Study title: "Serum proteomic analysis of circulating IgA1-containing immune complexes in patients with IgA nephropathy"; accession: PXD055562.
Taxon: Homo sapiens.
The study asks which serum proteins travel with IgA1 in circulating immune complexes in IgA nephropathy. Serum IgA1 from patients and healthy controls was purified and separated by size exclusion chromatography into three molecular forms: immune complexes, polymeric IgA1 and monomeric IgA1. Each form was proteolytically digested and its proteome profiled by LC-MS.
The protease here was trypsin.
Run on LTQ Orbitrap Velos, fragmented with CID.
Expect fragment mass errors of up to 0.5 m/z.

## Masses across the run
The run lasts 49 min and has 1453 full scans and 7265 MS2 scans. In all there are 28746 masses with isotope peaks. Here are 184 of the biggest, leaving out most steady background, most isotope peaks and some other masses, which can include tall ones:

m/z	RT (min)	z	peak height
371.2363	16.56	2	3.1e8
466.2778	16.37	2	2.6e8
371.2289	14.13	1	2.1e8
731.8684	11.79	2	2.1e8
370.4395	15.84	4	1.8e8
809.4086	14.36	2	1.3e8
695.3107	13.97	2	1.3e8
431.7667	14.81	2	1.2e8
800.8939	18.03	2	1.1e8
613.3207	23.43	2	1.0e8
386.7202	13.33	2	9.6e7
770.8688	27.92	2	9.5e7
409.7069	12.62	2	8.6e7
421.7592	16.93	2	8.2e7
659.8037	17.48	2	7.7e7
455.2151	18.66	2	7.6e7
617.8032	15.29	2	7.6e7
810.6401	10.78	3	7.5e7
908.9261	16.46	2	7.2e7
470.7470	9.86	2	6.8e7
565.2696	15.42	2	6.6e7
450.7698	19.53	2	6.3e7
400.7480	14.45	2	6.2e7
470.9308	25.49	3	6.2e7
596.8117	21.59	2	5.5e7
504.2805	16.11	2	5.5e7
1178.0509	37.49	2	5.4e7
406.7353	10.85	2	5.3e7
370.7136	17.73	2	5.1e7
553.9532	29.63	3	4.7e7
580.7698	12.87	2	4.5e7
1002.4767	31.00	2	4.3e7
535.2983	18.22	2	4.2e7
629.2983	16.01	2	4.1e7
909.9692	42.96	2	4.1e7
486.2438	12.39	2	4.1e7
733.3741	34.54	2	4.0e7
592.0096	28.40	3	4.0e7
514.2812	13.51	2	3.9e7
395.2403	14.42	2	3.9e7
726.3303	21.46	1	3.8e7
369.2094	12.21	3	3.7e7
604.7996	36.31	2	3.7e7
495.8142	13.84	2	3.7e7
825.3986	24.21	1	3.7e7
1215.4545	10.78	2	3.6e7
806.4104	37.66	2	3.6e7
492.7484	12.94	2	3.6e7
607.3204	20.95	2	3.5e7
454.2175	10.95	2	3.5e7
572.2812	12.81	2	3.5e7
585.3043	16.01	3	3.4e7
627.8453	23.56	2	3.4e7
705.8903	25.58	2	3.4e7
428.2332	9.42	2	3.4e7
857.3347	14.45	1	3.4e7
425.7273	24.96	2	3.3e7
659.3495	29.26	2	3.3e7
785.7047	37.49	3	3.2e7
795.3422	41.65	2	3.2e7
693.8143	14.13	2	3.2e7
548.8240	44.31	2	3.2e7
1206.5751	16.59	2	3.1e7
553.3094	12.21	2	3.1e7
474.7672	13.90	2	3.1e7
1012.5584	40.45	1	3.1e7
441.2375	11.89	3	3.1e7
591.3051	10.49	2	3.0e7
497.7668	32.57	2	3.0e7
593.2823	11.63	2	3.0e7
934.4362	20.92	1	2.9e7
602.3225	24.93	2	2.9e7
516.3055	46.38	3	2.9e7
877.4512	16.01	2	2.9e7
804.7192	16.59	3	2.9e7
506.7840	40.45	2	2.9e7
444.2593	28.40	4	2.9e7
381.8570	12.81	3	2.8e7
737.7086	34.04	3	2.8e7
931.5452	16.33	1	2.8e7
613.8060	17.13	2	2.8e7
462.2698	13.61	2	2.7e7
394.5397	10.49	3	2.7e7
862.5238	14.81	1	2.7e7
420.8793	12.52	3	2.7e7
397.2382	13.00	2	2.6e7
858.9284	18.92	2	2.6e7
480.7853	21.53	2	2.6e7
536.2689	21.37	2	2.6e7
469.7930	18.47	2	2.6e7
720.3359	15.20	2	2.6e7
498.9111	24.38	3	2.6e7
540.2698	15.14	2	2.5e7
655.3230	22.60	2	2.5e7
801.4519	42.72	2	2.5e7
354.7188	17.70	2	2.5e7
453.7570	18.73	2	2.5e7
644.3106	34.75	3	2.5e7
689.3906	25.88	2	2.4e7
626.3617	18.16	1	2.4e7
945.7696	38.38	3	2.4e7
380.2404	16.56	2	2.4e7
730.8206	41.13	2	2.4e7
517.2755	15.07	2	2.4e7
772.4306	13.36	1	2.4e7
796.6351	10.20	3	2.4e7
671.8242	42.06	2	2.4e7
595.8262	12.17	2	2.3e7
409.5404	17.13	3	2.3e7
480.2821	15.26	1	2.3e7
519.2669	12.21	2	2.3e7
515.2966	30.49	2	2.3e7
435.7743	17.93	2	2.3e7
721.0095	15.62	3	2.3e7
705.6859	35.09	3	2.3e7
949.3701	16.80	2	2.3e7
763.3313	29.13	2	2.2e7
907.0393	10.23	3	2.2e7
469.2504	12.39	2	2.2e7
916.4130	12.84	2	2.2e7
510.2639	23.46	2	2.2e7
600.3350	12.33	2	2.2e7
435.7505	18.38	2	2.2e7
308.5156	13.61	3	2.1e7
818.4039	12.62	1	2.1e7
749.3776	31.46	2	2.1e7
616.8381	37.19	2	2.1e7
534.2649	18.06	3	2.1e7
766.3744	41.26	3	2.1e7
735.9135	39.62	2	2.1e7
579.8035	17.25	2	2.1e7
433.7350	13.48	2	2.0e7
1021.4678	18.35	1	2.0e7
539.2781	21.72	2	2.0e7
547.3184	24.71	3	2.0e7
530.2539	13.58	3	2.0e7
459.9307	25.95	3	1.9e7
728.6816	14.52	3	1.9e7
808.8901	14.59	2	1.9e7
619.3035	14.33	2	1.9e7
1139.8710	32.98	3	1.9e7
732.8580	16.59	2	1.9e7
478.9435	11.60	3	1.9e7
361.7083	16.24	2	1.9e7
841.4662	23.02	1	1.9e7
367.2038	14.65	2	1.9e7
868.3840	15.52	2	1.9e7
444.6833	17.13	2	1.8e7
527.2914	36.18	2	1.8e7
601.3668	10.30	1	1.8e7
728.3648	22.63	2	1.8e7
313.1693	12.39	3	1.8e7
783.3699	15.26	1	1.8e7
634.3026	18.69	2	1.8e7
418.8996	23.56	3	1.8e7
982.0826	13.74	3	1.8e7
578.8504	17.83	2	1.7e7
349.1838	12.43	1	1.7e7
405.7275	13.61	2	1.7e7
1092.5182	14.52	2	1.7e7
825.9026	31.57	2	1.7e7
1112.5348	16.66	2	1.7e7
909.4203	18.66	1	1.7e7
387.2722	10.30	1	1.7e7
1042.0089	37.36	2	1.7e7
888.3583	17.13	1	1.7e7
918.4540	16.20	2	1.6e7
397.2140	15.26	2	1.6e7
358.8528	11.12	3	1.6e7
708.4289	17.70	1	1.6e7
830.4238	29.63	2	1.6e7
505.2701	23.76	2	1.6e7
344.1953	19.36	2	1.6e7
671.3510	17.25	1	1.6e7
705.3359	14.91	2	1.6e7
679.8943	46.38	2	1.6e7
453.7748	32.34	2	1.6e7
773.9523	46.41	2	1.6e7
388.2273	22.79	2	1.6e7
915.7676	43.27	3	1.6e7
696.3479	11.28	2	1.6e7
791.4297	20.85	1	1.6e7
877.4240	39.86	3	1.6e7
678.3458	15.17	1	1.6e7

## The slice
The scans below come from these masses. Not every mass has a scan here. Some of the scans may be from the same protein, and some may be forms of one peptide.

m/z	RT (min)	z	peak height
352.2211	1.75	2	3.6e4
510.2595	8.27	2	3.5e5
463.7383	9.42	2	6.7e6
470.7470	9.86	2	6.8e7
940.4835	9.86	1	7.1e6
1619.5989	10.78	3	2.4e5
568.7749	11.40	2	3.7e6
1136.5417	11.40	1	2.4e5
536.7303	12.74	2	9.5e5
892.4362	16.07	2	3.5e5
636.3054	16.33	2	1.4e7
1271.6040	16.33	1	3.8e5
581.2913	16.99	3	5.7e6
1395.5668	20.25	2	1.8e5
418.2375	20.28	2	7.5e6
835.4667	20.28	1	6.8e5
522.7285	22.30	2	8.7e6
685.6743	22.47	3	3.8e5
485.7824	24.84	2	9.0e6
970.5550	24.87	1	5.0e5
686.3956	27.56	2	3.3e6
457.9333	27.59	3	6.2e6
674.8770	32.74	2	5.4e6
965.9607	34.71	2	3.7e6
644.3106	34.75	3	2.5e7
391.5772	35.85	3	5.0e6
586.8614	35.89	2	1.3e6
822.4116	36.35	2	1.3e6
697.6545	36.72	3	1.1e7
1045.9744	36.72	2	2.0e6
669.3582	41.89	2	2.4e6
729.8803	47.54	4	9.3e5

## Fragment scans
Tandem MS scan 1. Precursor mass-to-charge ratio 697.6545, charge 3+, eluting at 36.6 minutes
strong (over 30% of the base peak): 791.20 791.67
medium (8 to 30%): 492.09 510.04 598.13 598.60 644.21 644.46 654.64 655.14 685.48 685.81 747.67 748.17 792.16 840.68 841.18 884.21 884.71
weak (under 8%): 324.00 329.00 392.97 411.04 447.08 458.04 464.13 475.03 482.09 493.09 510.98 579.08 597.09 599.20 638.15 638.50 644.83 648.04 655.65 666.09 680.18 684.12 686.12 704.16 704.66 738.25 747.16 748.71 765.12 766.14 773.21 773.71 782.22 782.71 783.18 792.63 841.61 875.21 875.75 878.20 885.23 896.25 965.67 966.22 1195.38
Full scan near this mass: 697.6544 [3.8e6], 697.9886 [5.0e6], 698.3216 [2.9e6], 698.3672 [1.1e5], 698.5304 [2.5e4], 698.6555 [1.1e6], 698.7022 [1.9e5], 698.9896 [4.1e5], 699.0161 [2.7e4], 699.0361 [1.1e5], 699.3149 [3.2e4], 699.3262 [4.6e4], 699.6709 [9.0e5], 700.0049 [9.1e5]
Proposed peptide: GCYSVSSVLPGCAEPWNHGK
Confidence: 90%
Peak assignments: 411.04 b4 | 482.09 a5 | 492.09 b5-H2O | 493.09 b5-H2O 13C | 510.04 b5 | 510.98 b5 13C | 579.08 b6-H2O | 597.09 b6 | 598.13 y11++ | 644.46 y18+++ | 654.64 y12++ | 684.12 b7 | 704.16 y13++ | 747.67 y14++ | 765.12 b8-H2O | 766.14 b8-H2O 13C | 782.22 y15-H2O++ | 783.18 b8 | 791.20 y15++ | 840.68 y16++ | 884.21 y17++ | 896.25 b9 | 1195.38 y11

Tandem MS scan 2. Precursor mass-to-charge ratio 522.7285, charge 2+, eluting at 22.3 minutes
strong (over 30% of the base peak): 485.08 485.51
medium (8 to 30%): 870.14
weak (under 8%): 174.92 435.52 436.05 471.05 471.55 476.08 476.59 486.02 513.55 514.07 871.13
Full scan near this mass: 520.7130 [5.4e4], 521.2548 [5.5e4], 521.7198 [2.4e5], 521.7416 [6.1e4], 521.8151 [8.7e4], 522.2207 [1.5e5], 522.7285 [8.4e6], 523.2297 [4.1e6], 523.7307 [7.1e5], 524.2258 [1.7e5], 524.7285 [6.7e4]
Proposed peptide: KGDTFSCMVG
Confidence: 45%
Peak assignments: 174.92 y2 | 485.08 b9++ | 513.55 precursor-H2O++ | 870.14 b8 | 871.13 b8 13C

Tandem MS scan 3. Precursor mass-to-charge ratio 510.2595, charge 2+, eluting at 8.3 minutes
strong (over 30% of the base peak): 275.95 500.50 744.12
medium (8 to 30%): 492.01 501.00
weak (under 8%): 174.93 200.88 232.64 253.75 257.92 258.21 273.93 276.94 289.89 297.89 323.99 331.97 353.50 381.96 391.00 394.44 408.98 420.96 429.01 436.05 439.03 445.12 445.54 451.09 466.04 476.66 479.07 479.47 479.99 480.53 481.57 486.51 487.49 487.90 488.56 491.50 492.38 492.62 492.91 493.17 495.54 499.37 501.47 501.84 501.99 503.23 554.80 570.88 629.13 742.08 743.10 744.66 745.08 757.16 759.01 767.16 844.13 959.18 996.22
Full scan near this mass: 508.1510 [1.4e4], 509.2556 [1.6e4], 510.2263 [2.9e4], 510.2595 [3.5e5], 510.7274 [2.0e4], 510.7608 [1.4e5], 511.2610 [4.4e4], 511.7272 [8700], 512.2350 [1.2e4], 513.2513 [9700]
Proposed peptide: RETLEDTR
Confidence: 75%
Peak assignments: 174.93 y1 | 275.95 y2 | 391.00 y3 | 501.00 precursor-H2O++ | 629.13 b5 | 744.12 b6

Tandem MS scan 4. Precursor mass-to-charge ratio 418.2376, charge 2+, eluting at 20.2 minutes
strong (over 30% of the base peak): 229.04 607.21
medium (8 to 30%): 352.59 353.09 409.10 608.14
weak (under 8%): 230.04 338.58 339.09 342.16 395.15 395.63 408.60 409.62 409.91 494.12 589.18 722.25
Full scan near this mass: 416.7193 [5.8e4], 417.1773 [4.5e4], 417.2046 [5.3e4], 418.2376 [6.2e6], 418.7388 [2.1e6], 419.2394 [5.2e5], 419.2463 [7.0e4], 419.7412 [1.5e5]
Proposed peptide: LDLAFTR
Confidence: 95%
Peak assignments: 229.04 b2 | 342.16 b3 | 352.59 y6-H2O++ | 395.15 b4-H2O | 409.10 precursor-H2O++ | 494.12 y4 | 607.21 y5 | 608.14 y5 13C

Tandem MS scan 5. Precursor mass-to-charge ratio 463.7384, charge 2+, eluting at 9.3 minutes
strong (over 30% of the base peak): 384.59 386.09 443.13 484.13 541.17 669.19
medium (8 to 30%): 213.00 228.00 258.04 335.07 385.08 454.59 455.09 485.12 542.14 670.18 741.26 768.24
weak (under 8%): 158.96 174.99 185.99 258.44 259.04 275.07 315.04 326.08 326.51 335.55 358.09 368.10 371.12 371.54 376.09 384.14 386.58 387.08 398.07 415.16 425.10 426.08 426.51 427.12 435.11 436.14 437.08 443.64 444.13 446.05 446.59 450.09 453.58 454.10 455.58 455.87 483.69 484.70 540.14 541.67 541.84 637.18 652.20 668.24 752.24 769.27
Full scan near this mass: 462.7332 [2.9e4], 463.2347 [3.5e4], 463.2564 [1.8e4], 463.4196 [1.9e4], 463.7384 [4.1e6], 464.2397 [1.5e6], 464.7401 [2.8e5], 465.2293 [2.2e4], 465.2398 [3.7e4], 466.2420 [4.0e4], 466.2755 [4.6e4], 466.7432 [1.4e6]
Proposed peptide: LALWGEHT
Confidence: 65%
Peak assignments: 158.96 imm(W) | 213.00 y4-H2O++ | 315.04 y5++ | 386.09 y3 | 425.10 y4-H2O | 443.13 y4 | 454.59 precursor-H2O++ | 484.13 b4 | 541.17 b5

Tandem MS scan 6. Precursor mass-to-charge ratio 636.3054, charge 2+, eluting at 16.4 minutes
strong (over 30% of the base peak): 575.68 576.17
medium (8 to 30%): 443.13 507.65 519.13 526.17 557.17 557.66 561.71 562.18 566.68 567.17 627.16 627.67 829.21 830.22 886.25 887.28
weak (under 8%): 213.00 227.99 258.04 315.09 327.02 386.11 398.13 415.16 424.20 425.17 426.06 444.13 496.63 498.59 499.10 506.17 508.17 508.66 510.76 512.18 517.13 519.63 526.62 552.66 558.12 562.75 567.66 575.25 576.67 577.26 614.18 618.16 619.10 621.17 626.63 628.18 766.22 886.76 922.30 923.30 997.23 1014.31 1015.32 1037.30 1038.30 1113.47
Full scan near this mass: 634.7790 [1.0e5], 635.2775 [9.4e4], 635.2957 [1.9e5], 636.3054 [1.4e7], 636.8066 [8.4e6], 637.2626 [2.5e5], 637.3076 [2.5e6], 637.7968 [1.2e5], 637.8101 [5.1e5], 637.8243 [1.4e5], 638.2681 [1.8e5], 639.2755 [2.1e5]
Proposed peptide: SAVQGPPERDLC
Confidence: 99%
Peak assignments: 258.04 b3 | 386.11 b4 | 425.17 b5-H2O | 443.13 b5 | 444.13 b5 13C | 506.17 y4 | 507.65 y9++ | 519.13 b10++ | 557.17 y10++ | 566.68 b11-H2O++ | 575.68 b11++ | 627.16 precursor-H2O++ | 766.22 b8 | 829.21 y7 | 830.22 y7 13C | 886.25 y8 | 922.30 b9 | 1014.31 y9 | 1015.32 y9 13C | 1037.30 b10 | 1038.30 b10 13C

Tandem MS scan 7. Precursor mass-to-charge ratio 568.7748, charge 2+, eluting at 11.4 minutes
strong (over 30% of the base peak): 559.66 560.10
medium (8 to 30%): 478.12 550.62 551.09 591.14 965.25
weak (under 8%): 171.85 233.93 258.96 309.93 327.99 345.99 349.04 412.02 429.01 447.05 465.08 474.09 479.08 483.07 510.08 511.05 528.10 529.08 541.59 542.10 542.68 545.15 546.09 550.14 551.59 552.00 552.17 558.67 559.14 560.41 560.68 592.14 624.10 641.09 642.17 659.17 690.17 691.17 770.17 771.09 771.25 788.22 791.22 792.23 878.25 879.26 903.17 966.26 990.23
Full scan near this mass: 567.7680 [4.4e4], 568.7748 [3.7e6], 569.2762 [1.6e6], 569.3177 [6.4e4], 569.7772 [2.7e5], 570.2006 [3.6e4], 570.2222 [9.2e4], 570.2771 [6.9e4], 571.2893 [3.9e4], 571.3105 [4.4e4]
Proposed peptide: GNSSTVLEDSK
Confidence: 99%
Peak assignments: 233.93 y2 | 349.04 y3 | 429.01 b5-H2O | 447.05 b5 | 478.12 y4 | 479.08 y4 13C | 528.10 b6-H2O | 529.08 b6-NH3 | 546.09 b6 | 559.66 precursor-H2O++ | 591.14 y5 | 592.14 y5 13C | 642.17 b7-NH3 | 659.17 b7 | 690.17 y6 | 691.17 y6 13C | 788.22 b8 | 791.22 y7 | 792.23 y7 13C | 878.25 y8 | 879.26 y8 13C | 903.17 b9 | 965.25 y9 | 966.26 y9 13C

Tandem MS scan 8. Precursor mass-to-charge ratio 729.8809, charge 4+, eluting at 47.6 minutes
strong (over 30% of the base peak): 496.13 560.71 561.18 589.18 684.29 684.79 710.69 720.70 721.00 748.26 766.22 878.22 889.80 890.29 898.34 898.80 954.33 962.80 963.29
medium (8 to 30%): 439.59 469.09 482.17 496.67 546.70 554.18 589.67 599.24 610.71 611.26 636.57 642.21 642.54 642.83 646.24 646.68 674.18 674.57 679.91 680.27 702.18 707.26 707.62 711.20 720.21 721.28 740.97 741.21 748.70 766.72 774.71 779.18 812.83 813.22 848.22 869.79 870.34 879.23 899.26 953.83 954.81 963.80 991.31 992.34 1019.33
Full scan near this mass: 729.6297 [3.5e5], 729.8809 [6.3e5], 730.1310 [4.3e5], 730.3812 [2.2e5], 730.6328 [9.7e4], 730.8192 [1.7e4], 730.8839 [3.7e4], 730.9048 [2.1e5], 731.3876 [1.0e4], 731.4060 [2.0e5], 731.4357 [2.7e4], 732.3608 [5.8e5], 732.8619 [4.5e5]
Proposed peptide: unidentified

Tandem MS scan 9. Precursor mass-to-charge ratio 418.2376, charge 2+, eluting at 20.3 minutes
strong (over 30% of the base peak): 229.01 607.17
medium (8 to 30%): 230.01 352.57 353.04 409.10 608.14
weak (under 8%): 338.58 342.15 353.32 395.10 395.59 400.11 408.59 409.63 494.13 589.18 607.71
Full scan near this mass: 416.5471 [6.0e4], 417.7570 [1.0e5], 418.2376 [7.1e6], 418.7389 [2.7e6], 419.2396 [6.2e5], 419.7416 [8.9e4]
Proposed peptide: unknown

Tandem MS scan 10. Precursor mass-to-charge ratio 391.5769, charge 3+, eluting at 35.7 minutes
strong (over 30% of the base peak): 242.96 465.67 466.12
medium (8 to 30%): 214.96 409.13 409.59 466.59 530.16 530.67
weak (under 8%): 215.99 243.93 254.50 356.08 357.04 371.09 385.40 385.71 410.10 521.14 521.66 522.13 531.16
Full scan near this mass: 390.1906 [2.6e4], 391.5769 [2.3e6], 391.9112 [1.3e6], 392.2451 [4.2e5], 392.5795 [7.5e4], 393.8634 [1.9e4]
Proposed peptide: LELPVLHVPR
Confidence: 99%
Peak assignments: 214.96 a2 | 242.96 b2 | 356.08 b3 | 357.04 b3 13C | 385.71 precursor-H2O+++ | 409.13 y7++ | 465.67 y8++ | 530.16 y9++

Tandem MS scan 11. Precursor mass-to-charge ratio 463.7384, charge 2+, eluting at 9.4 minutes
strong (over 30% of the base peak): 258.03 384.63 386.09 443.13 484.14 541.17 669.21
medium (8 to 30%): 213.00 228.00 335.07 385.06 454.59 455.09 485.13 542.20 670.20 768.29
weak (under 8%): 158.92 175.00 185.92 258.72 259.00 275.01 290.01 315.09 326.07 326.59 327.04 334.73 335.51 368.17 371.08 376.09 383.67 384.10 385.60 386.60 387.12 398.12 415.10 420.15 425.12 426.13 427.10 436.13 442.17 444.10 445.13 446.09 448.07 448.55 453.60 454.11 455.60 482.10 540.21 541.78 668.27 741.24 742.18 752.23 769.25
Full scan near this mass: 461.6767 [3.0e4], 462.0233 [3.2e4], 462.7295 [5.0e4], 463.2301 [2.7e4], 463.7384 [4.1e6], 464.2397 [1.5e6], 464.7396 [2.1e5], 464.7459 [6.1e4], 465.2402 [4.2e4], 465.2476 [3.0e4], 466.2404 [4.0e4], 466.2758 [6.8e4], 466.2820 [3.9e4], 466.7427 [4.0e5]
Proposed peptide: LALWGEHT
Confidence: 70%
Peak assignments: 158.92 imm(W) | 213.00 y4-H2O++ | 386.09 y3 | 425.12 y4-H2O | 443.13 y4 | 444.10 y4 13C | 454.59 precursor-H2O++ | 484.14 b4 | 485.13 b4 13C | 541.17 b5

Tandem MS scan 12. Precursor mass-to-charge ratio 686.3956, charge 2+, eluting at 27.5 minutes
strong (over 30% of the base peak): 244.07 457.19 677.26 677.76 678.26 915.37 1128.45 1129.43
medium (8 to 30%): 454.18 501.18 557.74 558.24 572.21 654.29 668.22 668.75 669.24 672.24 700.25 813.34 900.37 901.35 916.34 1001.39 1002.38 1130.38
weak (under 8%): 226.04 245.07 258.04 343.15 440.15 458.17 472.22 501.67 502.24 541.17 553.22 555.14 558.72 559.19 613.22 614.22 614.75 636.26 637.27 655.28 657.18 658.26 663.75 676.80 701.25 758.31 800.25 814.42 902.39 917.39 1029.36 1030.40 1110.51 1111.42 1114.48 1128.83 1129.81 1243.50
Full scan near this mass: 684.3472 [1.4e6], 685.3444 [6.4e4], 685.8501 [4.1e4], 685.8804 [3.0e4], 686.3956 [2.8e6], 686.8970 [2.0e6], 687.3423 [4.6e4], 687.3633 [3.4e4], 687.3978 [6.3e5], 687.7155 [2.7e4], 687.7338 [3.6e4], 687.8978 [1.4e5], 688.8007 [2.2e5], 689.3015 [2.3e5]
Proposed peptide: SGLLTSLKDNVPK
Confidence: 99%
Peak assignments: 226.04 y2-H2O | 244.07 y2 | 258.04 b3 | 440.15 y4-NH3 | 454.18 b5-H2O | 457.19 y4 | 458.17 y4 13C | 472.22 b5 | 501.18 y9++ | 541.17 b6-H2O | 555.14 y5-NH3 | 557.74 y10++ | 559.19 b6 | 572.21 y5 | 614.22 y11++ | 654.29 b7-H2O | 655.28 b7-H2O 13C | 672.24 b7 | 677.26 precursor-H2O++ | 700.25 y6 | 701.25 y6 13C | 800.25 b8 | 813.34 y7 | 814.42 y7 13C | 900.37 y8 | 901.35 y8 13C | 915.37 b9 | 916.34 b9 13C | 1001.39 y9 | 1002.38 y9 13C | 1029.36 b10 | 1110.51 b11-H2O | 1111.42 b11-NH3 | 1114.48 y10 | 1128.45 b11

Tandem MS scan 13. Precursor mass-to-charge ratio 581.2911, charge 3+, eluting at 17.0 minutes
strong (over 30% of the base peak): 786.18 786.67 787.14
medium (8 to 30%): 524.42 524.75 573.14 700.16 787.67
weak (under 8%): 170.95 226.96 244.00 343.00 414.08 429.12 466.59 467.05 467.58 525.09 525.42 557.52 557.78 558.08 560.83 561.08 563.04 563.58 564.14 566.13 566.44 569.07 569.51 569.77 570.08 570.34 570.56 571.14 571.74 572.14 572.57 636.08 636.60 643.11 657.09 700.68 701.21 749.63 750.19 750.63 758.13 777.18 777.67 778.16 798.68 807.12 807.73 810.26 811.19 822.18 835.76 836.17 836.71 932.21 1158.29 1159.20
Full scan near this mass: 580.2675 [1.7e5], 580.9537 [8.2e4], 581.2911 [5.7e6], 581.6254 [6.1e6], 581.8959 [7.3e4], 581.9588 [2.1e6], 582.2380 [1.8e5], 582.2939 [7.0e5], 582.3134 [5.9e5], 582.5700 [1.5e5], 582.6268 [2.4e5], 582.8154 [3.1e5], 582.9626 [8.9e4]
Proposed peptide: EKLTMLPECPEGAGGLP
Confidence: 30%
Peak assignments: 414.08 y5 | 700.16 b13++

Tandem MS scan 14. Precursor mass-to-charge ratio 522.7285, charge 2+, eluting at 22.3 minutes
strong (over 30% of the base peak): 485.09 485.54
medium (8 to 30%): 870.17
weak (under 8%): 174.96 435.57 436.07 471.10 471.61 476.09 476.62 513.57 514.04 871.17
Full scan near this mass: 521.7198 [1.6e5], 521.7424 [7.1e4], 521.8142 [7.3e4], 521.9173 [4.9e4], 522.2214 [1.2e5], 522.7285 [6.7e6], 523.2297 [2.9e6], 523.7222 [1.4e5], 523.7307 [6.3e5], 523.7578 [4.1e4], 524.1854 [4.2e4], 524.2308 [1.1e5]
Proposed peptide: KGDTFSCMVG
Confidence: 60%
Peak assignments: 174.96 y2 | 485.09 b9++ | 513.57 precursor-H2O++ | 870.17 b8 | 871.17 b8 13C

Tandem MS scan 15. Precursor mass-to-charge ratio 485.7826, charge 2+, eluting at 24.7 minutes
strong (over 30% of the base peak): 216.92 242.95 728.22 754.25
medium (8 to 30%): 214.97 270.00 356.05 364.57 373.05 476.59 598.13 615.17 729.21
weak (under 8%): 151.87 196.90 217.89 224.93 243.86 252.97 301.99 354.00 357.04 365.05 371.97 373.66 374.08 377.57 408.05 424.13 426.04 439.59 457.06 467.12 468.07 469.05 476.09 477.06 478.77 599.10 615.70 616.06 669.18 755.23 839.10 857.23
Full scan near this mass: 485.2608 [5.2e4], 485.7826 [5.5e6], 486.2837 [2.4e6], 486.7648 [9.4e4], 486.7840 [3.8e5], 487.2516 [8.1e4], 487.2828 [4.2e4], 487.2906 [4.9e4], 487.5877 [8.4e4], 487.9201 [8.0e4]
Proposed peptide: LELELRPT
Confidence: 99%
Peak assignments: 214.97 a2 | 216.92 y2 | 242.95 b2 | 356.05 b3 | 357.04 b3 13C | 364.57 y6++ | 373.05 y3 | 377.57 b6++ | 426.04 b7++ | 457.06 a4 | 467.12 b4-H2O | 476.59 precursor-H2O++ | 598.13 b5 | 599.10 b5 13C | 615.17 y5 | 728.22 y6 | 729.21 y6 13C | 754.25 b6 | 755.23 b6 13C

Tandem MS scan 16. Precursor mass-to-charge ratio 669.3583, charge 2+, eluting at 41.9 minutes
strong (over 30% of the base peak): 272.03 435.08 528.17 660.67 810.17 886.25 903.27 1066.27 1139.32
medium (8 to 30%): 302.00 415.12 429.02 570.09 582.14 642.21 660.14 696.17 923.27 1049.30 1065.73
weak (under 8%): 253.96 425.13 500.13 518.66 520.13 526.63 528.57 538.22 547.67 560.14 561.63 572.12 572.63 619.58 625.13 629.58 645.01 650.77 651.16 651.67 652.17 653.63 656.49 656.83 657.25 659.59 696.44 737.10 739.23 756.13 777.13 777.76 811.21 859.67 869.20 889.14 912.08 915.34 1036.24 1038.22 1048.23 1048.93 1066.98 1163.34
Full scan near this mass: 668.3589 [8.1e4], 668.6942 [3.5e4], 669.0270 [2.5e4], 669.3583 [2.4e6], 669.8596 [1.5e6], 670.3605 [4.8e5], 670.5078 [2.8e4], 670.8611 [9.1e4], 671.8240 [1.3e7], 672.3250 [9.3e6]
Proposed peptide: VVCLLNNFYPR
Confidence: 99%
Peak assignments: 253.96 y2-H2O | 272.03 y2 | 302.00 b3 | 415.12 b4 | 435.08 y3 | 500.13 a5 | 518.66 y8++ | 528.17 b5 | 570.09 y9++ | 582.14 y4 | 625.13 b6-NH3 | 642.21 b6 | 660.67 precursor-H2O++ | 696.17 y5 | 739.23 b7-NH3 | 756.13 b7 | 810.17 y6 | 811.21 y6 13C | 886.25 b8-NH3 | 903.27 b8 | 923.27 y7 | 1049.30 b9-NH3 | 1066.27 b9 | 1139.32 y9 | 1163.34 b10

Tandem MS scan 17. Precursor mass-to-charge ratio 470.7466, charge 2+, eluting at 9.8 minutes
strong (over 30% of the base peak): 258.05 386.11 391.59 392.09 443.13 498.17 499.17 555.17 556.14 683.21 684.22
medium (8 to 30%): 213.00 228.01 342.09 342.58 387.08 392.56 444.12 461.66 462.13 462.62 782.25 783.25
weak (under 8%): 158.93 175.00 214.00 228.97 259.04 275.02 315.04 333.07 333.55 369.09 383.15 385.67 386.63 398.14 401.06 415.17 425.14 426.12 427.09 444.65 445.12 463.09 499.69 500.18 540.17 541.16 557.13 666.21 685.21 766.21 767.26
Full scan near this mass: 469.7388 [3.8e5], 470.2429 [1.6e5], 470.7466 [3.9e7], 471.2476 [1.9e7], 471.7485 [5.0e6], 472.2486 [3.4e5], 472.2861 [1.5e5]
Compared with scan 6, this peptide measures about 331.12 Da lighter. The peaks in common include scan 6's b3, b4, b5 and b8. Shifted by that mass, divided by the ion's charge: scan 6's y4 to 175.00 (y1 here), y7 to 498.17 (y4 here), y8 to 555.17 (y5 here), y9 to 683.21 (y6 here), y9++ to 342.09 (y6++ here).
Proposed peptide: SAVQGPPER
Confidence: 99%
Peak assignments: 158.93 b2 | 175.00 y1 | 258.05 b3 | 342.09 y6++ | 386.11 b4 | 392.09 y7++ | 401.06 y3 | 425.14 b5-H2O | 426.12 b5-NH3 | 443.13 b5 | 444.12 b5 13C | 461.66 precursor-H2O++ | 462.62 precursor-NH3++ | 498.17 y4 | 540.17 b6 | 555.17 y5 | 666.21 y6-NH3 | 683.21 y6 | 766.21 b8 | 782.25 y7

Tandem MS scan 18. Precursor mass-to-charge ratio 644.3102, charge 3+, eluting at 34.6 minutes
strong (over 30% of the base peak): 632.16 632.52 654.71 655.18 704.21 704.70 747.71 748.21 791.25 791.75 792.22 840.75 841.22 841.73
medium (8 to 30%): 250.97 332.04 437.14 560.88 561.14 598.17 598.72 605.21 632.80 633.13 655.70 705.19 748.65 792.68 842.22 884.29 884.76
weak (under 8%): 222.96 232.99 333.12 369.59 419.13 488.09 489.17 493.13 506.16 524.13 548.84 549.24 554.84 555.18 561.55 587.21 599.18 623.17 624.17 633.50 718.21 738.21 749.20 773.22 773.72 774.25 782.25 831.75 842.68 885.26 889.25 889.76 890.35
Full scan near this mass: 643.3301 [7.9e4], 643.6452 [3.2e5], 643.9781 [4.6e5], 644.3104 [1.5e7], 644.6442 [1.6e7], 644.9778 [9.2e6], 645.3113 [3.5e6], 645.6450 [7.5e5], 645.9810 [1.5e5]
Compared with scan 1, the neutral mass is about 160.03 Da lighter. Recurring here: scan 1's y11++, y12++ and y13++. Moved by the same mass: that scan's b4 to 250.97 (b2 here).
Proposed peptide: YSVSSVLPGCAEPWNHGK
Confidence: 99%
Peak assignments: 250.97 b2 | 561.14 y16+++ | 598.17 y11++ | 605.21 b6-H2O | 654.71 y12++ | 704.21 y13++ | 748.21 y14++ | 791.75 y15++ | 841.22 y16++ | 884.76 y17++

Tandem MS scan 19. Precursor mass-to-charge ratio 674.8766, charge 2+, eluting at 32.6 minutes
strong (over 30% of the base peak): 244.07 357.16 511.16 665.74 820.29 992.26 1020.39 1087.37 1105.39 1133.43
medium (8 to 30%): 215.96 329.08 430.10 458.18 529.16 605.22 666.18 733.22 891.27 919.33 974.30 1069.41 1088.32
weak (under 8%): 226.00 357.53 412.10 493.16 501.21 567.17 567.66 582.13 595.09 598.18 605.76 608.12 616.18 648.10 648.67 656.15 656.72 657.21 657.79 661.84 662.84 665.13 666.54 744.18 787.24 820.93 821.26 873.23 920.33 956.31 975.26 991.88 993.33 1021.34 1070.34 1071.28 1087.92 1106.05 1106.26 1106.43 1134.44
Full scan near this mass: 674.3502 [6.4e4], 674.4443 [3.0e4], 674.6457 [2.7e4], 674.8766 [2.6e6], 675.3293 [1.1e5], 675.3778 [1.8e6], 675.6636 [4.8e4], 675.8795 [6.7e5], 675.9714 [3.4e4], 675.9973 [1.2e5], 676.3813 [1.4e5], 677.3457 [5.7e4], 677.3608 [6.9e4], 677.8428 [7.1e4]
Proposed peptide: SQLTVSQFTLPK
Confidence: 99%
Peak assignments: 215.96 b2 | 226.00 y2-H2O | 244.07 y2 | 329.08 b3 | 357.16 y3 | 412.10 b4-H2O | 430.10 b4 | 458.18 y4 | 501.21 a5 | 511.16 b5-H2O or y9++ | 529.16 b5 | 567.17 y10++ | 598.18 b6-H2O | 605.22 y5 | 616.18 b6 | 665.74 precursor-H2O++ | 733.22 y6 | 744.18 b7 | 820.29 y7 | 873.23 b8-H2O | 891.27 b8 | 919.33 y8 | 920.33 y8 13C | 974.30 b9-H2O | 992.26 b9 | 993.33 b9 13C | 1020.39 y9 | 1021.34 y9 13C | 1087.37 b10-H2O | 1105.39 b10 | 1133.43 y10 | 1134.44 y10 13C

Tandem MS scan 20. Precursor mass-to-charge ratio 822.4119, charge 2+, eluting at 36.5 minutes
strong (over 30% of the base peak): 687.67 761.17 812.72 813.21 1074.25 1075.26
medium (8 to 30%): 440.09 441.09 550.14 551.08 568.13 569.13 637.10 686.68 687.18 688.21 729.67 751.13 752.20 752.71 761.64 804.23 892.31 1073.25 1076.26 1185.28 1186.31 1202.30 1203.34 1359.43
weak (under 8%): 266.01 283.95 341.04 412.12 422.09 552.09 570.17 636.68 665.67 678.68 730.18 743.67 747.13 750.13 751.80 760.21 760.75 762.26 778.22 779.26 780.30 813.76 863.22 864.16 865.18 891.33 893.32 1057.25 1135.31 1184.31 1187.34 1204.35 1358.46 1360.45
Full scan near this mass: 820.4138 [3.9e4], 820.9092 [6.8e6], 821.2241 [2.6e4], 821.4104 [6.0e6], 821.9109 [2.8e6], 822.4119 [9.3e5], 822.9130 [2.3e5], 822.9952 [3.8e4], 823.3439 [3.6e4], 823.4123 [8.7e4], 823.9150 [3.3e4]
Proposed peptide: no reliable match

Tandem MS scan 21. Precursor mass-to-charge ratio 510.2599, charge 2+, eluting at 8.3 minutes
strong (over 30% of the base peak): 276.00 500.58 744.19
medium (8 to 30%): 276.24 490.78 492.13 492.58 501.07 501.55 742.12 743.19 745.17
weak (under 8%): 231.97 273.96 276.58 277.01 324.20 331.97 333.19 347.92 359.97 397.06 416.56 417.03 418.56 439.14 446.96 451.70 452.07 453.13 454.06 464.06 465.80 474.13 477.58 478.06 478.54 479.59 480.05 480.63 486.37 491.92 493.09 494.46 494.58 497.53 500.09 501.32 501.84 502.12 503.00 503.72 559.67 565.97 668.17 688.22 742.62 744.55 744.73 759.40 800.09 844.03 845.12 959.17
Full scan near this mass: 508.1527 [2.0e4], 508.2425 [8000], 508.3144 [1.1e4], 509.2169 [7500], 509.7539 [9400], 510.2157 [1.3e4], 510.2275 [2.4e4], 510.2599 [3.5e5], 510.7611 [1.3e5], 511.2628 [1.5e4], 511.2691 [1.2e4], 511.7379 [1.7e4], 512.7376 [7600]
Proposed peptide: unknown

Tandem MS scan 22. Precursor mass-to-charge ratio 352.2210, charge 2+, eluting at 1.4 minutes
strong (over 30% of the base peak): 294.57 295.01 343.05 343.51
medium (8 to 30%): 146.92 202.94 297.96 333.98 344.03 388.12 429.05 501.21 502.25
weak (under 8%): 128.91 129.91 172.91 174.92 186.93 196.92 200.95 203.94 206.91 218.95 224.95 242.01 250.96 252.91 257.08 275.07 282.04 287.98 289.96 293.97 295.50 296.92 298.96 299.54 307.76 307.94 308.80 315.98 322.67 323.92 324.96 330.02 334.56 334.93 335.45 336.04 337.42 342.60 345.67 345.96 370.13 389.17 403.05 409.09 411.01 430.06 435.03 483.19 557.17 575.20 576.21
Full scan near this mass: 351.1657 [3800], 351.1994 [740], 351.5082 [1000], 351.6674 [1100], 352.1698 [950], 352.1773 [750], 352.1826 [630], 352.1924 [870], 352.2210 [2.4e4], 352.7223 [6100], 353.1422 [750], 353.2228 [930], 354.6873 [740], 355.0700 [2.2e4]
Proposed peptide: KLSTAIA
Confidence: 35%
Peak assignments: 202.94 y2 | 224.95 b2-NH3 | 242.01 b2 | 343.51 precursor-H2O++ | 483.19 b5-H2O | 501.21 b5 | 557.17 y6-H2O | 575.20 y6 | 576.21 y6 13C

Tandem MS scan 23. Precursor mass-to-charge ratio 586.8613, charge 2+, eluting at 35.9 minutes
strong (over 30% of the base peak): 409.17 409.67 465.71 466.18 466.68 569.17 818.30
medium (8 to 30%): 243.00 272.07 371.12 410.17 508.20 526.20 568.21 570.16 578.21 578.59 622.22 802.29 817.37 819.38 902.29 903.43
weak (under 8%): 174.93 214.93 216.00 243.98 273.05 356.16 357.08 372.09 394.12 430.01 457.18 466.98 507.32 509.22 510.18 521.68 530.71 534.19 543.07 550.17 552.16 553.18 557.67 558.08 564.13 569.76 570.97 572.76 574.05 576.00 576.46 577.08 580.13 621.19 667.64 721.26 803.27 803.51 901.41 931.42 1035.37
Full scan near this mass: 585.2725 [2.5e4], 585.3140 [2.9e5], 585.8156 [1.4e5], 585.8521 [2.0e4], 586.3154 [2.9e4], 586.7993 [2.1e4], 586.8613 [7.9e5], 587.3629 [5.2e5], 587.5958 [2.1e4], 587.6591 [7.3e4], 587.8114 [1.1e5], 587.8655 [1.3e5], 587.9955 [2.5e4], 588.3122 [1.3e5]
Proposed peptide: LELPVLHVPR
Confidence: 99%
Peak assignments: 174.93 y1 | 214.93 a2 | 243.00 b2 | 272.07 y2 | 356.16 b3 | 371.12 y3 | 409.67 y7++ | 466.18 y8++ | 508.20 y4 | 534.19 b5-H2O | 552.16 b5 | 621.19 y5 | 802.29 b7 | 817.37 y7 | 901.41 b8

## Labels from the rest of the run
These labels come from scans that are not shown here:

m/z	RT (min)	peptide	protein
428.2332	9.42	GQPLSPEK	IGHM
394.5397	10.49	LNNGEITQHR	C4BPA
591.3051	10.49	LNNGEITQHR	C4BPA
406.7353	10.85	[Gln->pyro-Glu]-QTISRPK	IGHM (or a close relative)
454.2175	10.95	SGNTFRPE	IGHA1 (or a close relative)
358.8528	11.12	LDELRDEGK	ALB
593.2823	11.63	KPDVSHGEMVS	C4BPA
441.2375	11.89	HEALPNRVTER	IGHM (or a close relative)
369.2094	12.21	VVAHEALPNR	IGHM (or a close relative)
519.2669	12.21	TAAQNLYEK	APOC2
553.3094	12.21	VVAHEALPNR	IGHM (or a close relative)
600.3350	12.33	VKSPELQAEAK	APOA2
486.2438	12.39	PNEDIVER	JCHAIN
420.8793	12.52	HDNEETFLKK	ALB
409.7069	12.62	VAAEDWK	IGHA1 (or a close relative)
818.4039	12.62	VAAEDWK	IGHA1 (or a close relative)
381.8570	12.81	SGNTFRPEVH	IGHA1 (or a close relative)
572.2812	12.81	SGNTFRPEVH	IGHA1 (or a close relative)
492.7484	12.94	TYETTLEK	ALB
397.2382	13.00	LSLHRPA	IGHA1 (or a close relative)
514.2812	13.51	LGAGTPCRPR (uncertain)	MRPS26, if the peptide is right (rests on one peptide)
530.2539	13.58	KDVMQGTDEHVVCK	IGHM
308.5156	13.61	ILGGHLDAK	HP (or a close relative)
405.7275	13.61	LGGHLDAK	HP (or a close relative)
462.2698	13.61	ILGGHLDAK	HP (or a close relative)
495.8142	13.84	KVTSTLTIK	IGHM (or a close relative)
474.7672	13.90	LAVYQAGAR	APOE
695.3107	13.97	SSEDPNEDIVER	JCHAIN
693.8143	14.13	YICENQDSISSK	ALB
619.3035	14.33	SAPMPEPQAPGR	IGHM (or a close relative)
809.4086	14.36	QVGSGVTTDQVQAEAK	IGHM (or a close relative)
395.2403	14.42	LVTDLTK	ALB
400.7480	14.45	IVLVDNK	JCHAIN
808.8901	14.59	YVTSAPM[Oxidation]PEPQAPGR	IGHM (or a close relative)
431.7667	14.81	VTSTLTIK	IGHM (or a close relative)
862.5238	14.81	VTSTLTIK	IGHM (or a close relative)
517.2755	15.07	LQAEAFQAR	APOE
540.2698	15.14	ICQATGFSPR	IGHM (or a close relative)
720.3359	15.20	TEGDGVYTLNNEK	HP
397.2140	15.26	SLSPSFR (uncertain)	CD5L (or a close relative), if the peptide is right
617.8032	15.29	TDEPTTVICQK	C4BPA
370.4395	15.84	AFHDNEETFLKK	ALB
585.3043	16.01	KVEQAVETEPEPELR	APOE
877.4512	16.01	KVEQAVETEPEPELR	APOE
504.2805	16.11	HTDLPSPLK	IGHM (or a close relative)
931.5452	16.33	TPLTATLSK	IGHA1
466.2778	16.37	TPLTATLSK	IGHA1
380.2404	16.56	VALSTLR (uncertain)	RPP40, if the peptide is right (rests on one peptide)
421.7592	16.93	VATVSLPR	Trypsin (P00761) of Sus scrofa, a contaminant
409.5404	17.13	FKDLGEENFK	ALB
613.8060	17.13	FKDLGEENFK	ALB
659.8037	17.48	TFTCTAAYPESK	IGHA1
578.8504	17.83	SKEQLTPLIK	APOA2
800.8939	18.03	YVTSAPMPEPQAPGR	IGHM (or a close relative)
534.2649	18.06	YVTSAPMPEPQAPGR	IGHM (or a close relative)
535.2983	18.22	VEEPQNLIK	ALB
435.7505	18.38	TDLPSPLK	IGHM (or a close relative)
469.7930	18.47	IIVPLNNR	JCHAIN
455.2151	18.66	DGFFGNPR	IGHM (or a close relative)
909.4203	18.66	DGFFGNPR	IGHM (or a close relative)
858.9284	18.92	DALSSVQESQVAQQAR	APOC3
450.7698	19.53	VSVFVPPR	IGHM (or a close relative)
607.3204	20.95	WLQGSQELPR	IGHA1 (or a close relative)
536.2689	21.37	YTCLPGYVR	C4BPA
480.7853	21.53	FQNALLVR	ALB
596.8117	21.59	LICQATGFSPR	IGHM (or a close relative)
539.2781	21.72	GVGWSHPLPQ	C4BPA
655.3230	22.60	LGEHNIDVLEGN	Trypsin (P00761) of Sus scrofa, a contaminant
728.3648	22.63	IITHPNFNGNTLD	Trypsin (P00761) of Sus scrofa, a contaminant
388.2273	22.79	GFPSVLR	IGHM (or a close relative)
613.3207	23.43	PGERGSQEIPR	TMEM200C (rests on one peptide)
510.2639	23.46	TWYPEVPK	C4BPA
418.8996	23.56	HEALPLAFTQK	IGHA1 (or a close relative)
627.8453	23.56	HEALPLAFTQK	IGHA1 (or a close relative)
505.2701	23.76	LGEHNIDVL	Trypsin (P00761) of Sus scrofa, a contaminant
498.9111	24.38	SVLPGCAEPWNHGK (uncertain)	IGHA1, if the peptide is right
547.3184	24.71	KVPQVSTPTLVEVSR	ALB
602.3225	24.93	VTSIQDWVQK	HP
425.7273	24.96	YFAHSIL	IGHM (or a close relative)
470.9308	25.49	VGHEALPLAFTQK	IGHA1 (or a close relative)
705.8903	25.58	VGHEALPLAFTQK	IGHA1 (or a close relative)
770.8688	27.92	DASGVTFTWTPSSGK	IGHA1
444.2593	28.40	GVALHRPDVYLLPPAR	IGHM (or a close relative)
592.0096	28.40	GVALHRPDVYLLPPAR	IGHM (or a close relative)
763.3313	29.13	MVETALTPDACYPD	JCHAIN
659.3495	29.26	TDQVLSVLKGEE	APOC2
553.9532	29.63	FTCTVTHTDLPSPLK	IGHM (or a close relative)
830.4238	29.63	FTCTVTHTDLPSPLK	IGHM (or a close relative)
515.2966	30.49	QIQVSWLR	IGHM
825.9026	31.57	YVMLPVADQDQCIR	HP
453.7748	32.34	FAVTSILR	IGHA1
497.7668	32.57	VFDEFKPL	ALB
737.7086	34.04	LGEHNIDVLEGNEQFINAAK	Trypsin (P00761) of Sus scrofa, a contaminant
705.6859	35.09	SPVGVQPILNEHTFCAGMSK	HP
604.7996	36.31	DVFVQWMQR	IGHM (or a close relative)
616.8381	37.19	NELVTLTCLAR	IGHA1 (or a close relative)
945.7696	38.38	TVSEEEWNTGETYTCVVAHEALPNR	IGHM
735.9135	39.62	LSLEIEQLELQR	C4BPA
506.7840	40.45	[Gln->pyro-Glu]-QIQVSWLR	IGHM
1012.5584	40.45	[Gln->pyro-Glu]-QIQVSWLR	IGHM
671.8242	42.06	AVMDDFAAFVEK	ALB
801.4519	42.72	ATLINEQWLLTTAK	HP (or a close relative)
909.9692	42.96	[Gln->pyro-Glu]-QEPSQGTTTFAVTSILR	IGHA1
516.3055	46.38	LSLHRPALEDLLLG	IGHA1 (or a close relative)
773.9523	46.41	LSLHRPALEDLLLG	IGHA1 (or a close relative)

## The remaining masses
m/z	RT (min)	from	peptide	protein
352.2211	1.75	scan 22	KLSTAIA (only a guess)	ABCA4 (or a close relative), if the peptide is right
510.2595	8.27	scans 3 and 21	RETLEDTR (uncertain)	APOB, if the peptide is right
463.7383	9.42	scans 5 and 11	LALWGEHT (uncertain)	APOB, if the peptide is right
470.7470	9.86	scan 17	SAVQGPPER	IGHA1 (or a close relative)
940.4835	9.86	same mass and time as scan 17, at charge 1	SAVQGPPER	IGHA1 (or a close relative)
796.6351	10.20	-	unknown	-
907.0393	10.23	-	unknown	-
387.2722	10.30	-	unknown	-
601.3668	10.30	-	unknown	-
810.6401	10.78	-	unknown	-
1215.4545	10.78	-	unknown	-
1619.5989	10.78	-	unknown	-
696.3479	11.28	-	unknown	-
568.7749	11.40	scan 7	GNSSTVLEDSK	SAA4
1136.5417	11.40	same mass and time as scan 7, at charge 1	GNSSTVLEDSK	SAA4
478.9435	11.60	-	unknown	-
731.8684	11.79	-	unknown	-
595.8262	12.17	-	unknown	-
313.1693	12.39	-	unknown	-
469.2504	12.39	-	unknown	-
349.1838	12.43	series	probably a PEG-type polymer or detergent, one of a series with steps of C2H4O	-
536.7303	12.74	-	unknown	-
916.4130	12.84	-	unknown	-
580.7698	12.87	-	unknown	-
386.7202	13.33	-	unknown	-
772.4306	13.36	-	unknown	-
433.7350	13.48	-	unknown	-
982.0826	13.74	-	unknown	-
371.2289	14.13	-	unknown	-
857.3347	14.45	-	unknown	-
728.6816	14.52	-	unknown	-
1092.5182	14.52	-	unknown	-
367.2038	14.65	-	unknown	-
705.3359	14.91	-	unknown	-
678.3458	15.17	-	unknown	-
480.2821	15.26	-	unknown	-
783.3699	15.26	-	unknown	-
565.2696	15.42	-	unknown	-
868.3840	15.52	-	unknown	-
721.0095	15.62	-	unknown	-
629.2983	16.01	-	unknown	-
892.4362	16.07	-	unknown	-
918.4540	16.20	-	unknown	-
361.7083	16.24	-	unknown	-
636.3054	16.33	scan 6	SAVQGPPERDLC	IGHA1 (or a close relative)
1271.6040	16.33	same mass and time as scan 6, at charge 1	SAVQGPPERDLC	IGHA1 (or a close relative)
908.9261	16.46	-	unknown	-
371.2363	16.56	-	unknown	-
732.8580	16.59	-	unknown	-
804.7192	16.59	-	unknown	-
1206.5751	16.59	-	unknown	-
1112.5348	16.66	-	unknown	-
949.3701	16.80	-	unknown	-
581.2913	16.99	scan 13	EKLTMLPECPEGAGGLP (only a guess)	ABCA4, if the peptide is right
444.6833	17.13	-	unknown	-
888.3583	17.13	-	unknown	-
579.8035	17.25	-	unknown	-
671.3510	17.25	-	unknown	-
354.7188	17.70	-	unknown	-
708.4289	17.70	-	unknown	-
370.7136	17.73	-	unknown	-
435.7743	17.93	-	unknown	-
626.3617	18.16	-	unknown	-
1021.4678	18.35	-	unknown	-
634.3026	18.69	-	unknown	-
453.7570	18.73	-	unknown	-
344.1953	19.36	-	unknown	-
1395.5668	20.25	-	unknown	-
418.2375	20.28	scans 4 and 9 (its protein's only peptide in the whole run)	LDLAFTR	CD180 (rests on one peptide)
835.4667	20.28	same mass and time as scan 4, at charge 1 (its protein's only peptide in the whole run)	LDLAFTR	CD180 (rests on one peptide)
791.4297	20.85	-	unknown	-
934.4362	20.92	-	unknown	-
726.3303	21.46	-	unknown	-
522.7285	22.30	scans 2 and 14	KGDTFSCMVG (uncertain)	IGHA1, if the peptide is right
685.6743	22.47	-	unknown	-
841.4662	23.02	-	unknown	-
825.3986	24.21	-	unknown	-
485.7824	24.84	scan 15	LELELRPT	APOB
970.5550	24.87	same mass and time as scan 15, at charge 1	LELELRPT	APOB
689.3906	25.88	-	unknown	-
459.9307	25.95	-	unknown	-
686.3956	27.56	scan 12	SGLLTSLKDNVPK	APOB
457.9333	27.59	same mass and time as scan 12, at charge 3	SGLLTSLKDNVPK	APOB
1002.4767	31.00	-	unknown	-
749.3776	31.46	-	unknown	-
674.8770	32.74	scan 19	SQLTVSQFTLPK	APOB
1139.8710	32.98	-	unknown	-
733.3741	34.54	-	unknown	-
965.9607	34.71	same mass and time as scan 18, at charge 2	YSVSSVLPGCAEPWNHGK	IGHA1
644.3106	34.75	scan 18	YSVSSVLPGCAEPWNHGK	IGHA1
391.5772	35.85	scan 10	LELPVLHVPR	APOB
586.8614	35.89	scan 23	LELPVLHVPR	APOB
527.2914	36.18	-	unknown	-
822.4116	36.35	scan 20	unknown	-
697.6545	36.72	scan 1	GCYSVSSVLPGCAEPWNHGK	IGHA1
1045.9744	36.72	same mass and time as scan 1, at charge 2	GCYSVSSVLPGCAEPWNHGK	IGHA1
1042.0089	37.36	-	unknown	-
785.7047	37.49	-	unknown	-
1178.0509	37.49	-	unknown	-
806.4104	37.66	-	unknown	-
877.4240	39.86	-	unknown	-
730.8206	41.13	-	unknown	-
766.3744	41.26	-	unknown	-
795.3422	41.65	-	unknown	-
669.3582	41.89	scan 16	VVCLLNNFYPR	IGKC (or a close relative)
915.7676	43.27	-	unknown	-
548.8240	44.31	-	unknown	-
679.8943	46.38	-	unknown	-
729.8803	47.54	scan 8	unknown	-

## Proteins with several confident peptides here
- Scans 1, 6, 17 and 18: 4 peptides of Immunoglobulin heavy constant alpha 1 (IGHA1, P01876). These scans cover residues 169-200 of its 398 residues. 2 of the peptides could also come from a close relative. Scans 2 and 14 may belong here too.
- Scans 10, 12, 15, 19 and 23: 4 peptides of Apolipoprotein B-100 (APOB, P04114). These scans cover residues 1001-1008, 3302-3311, 3818-3829 and 4064-4076 of its 4563 residues. Scans 3, 5 and 11 may belong here too.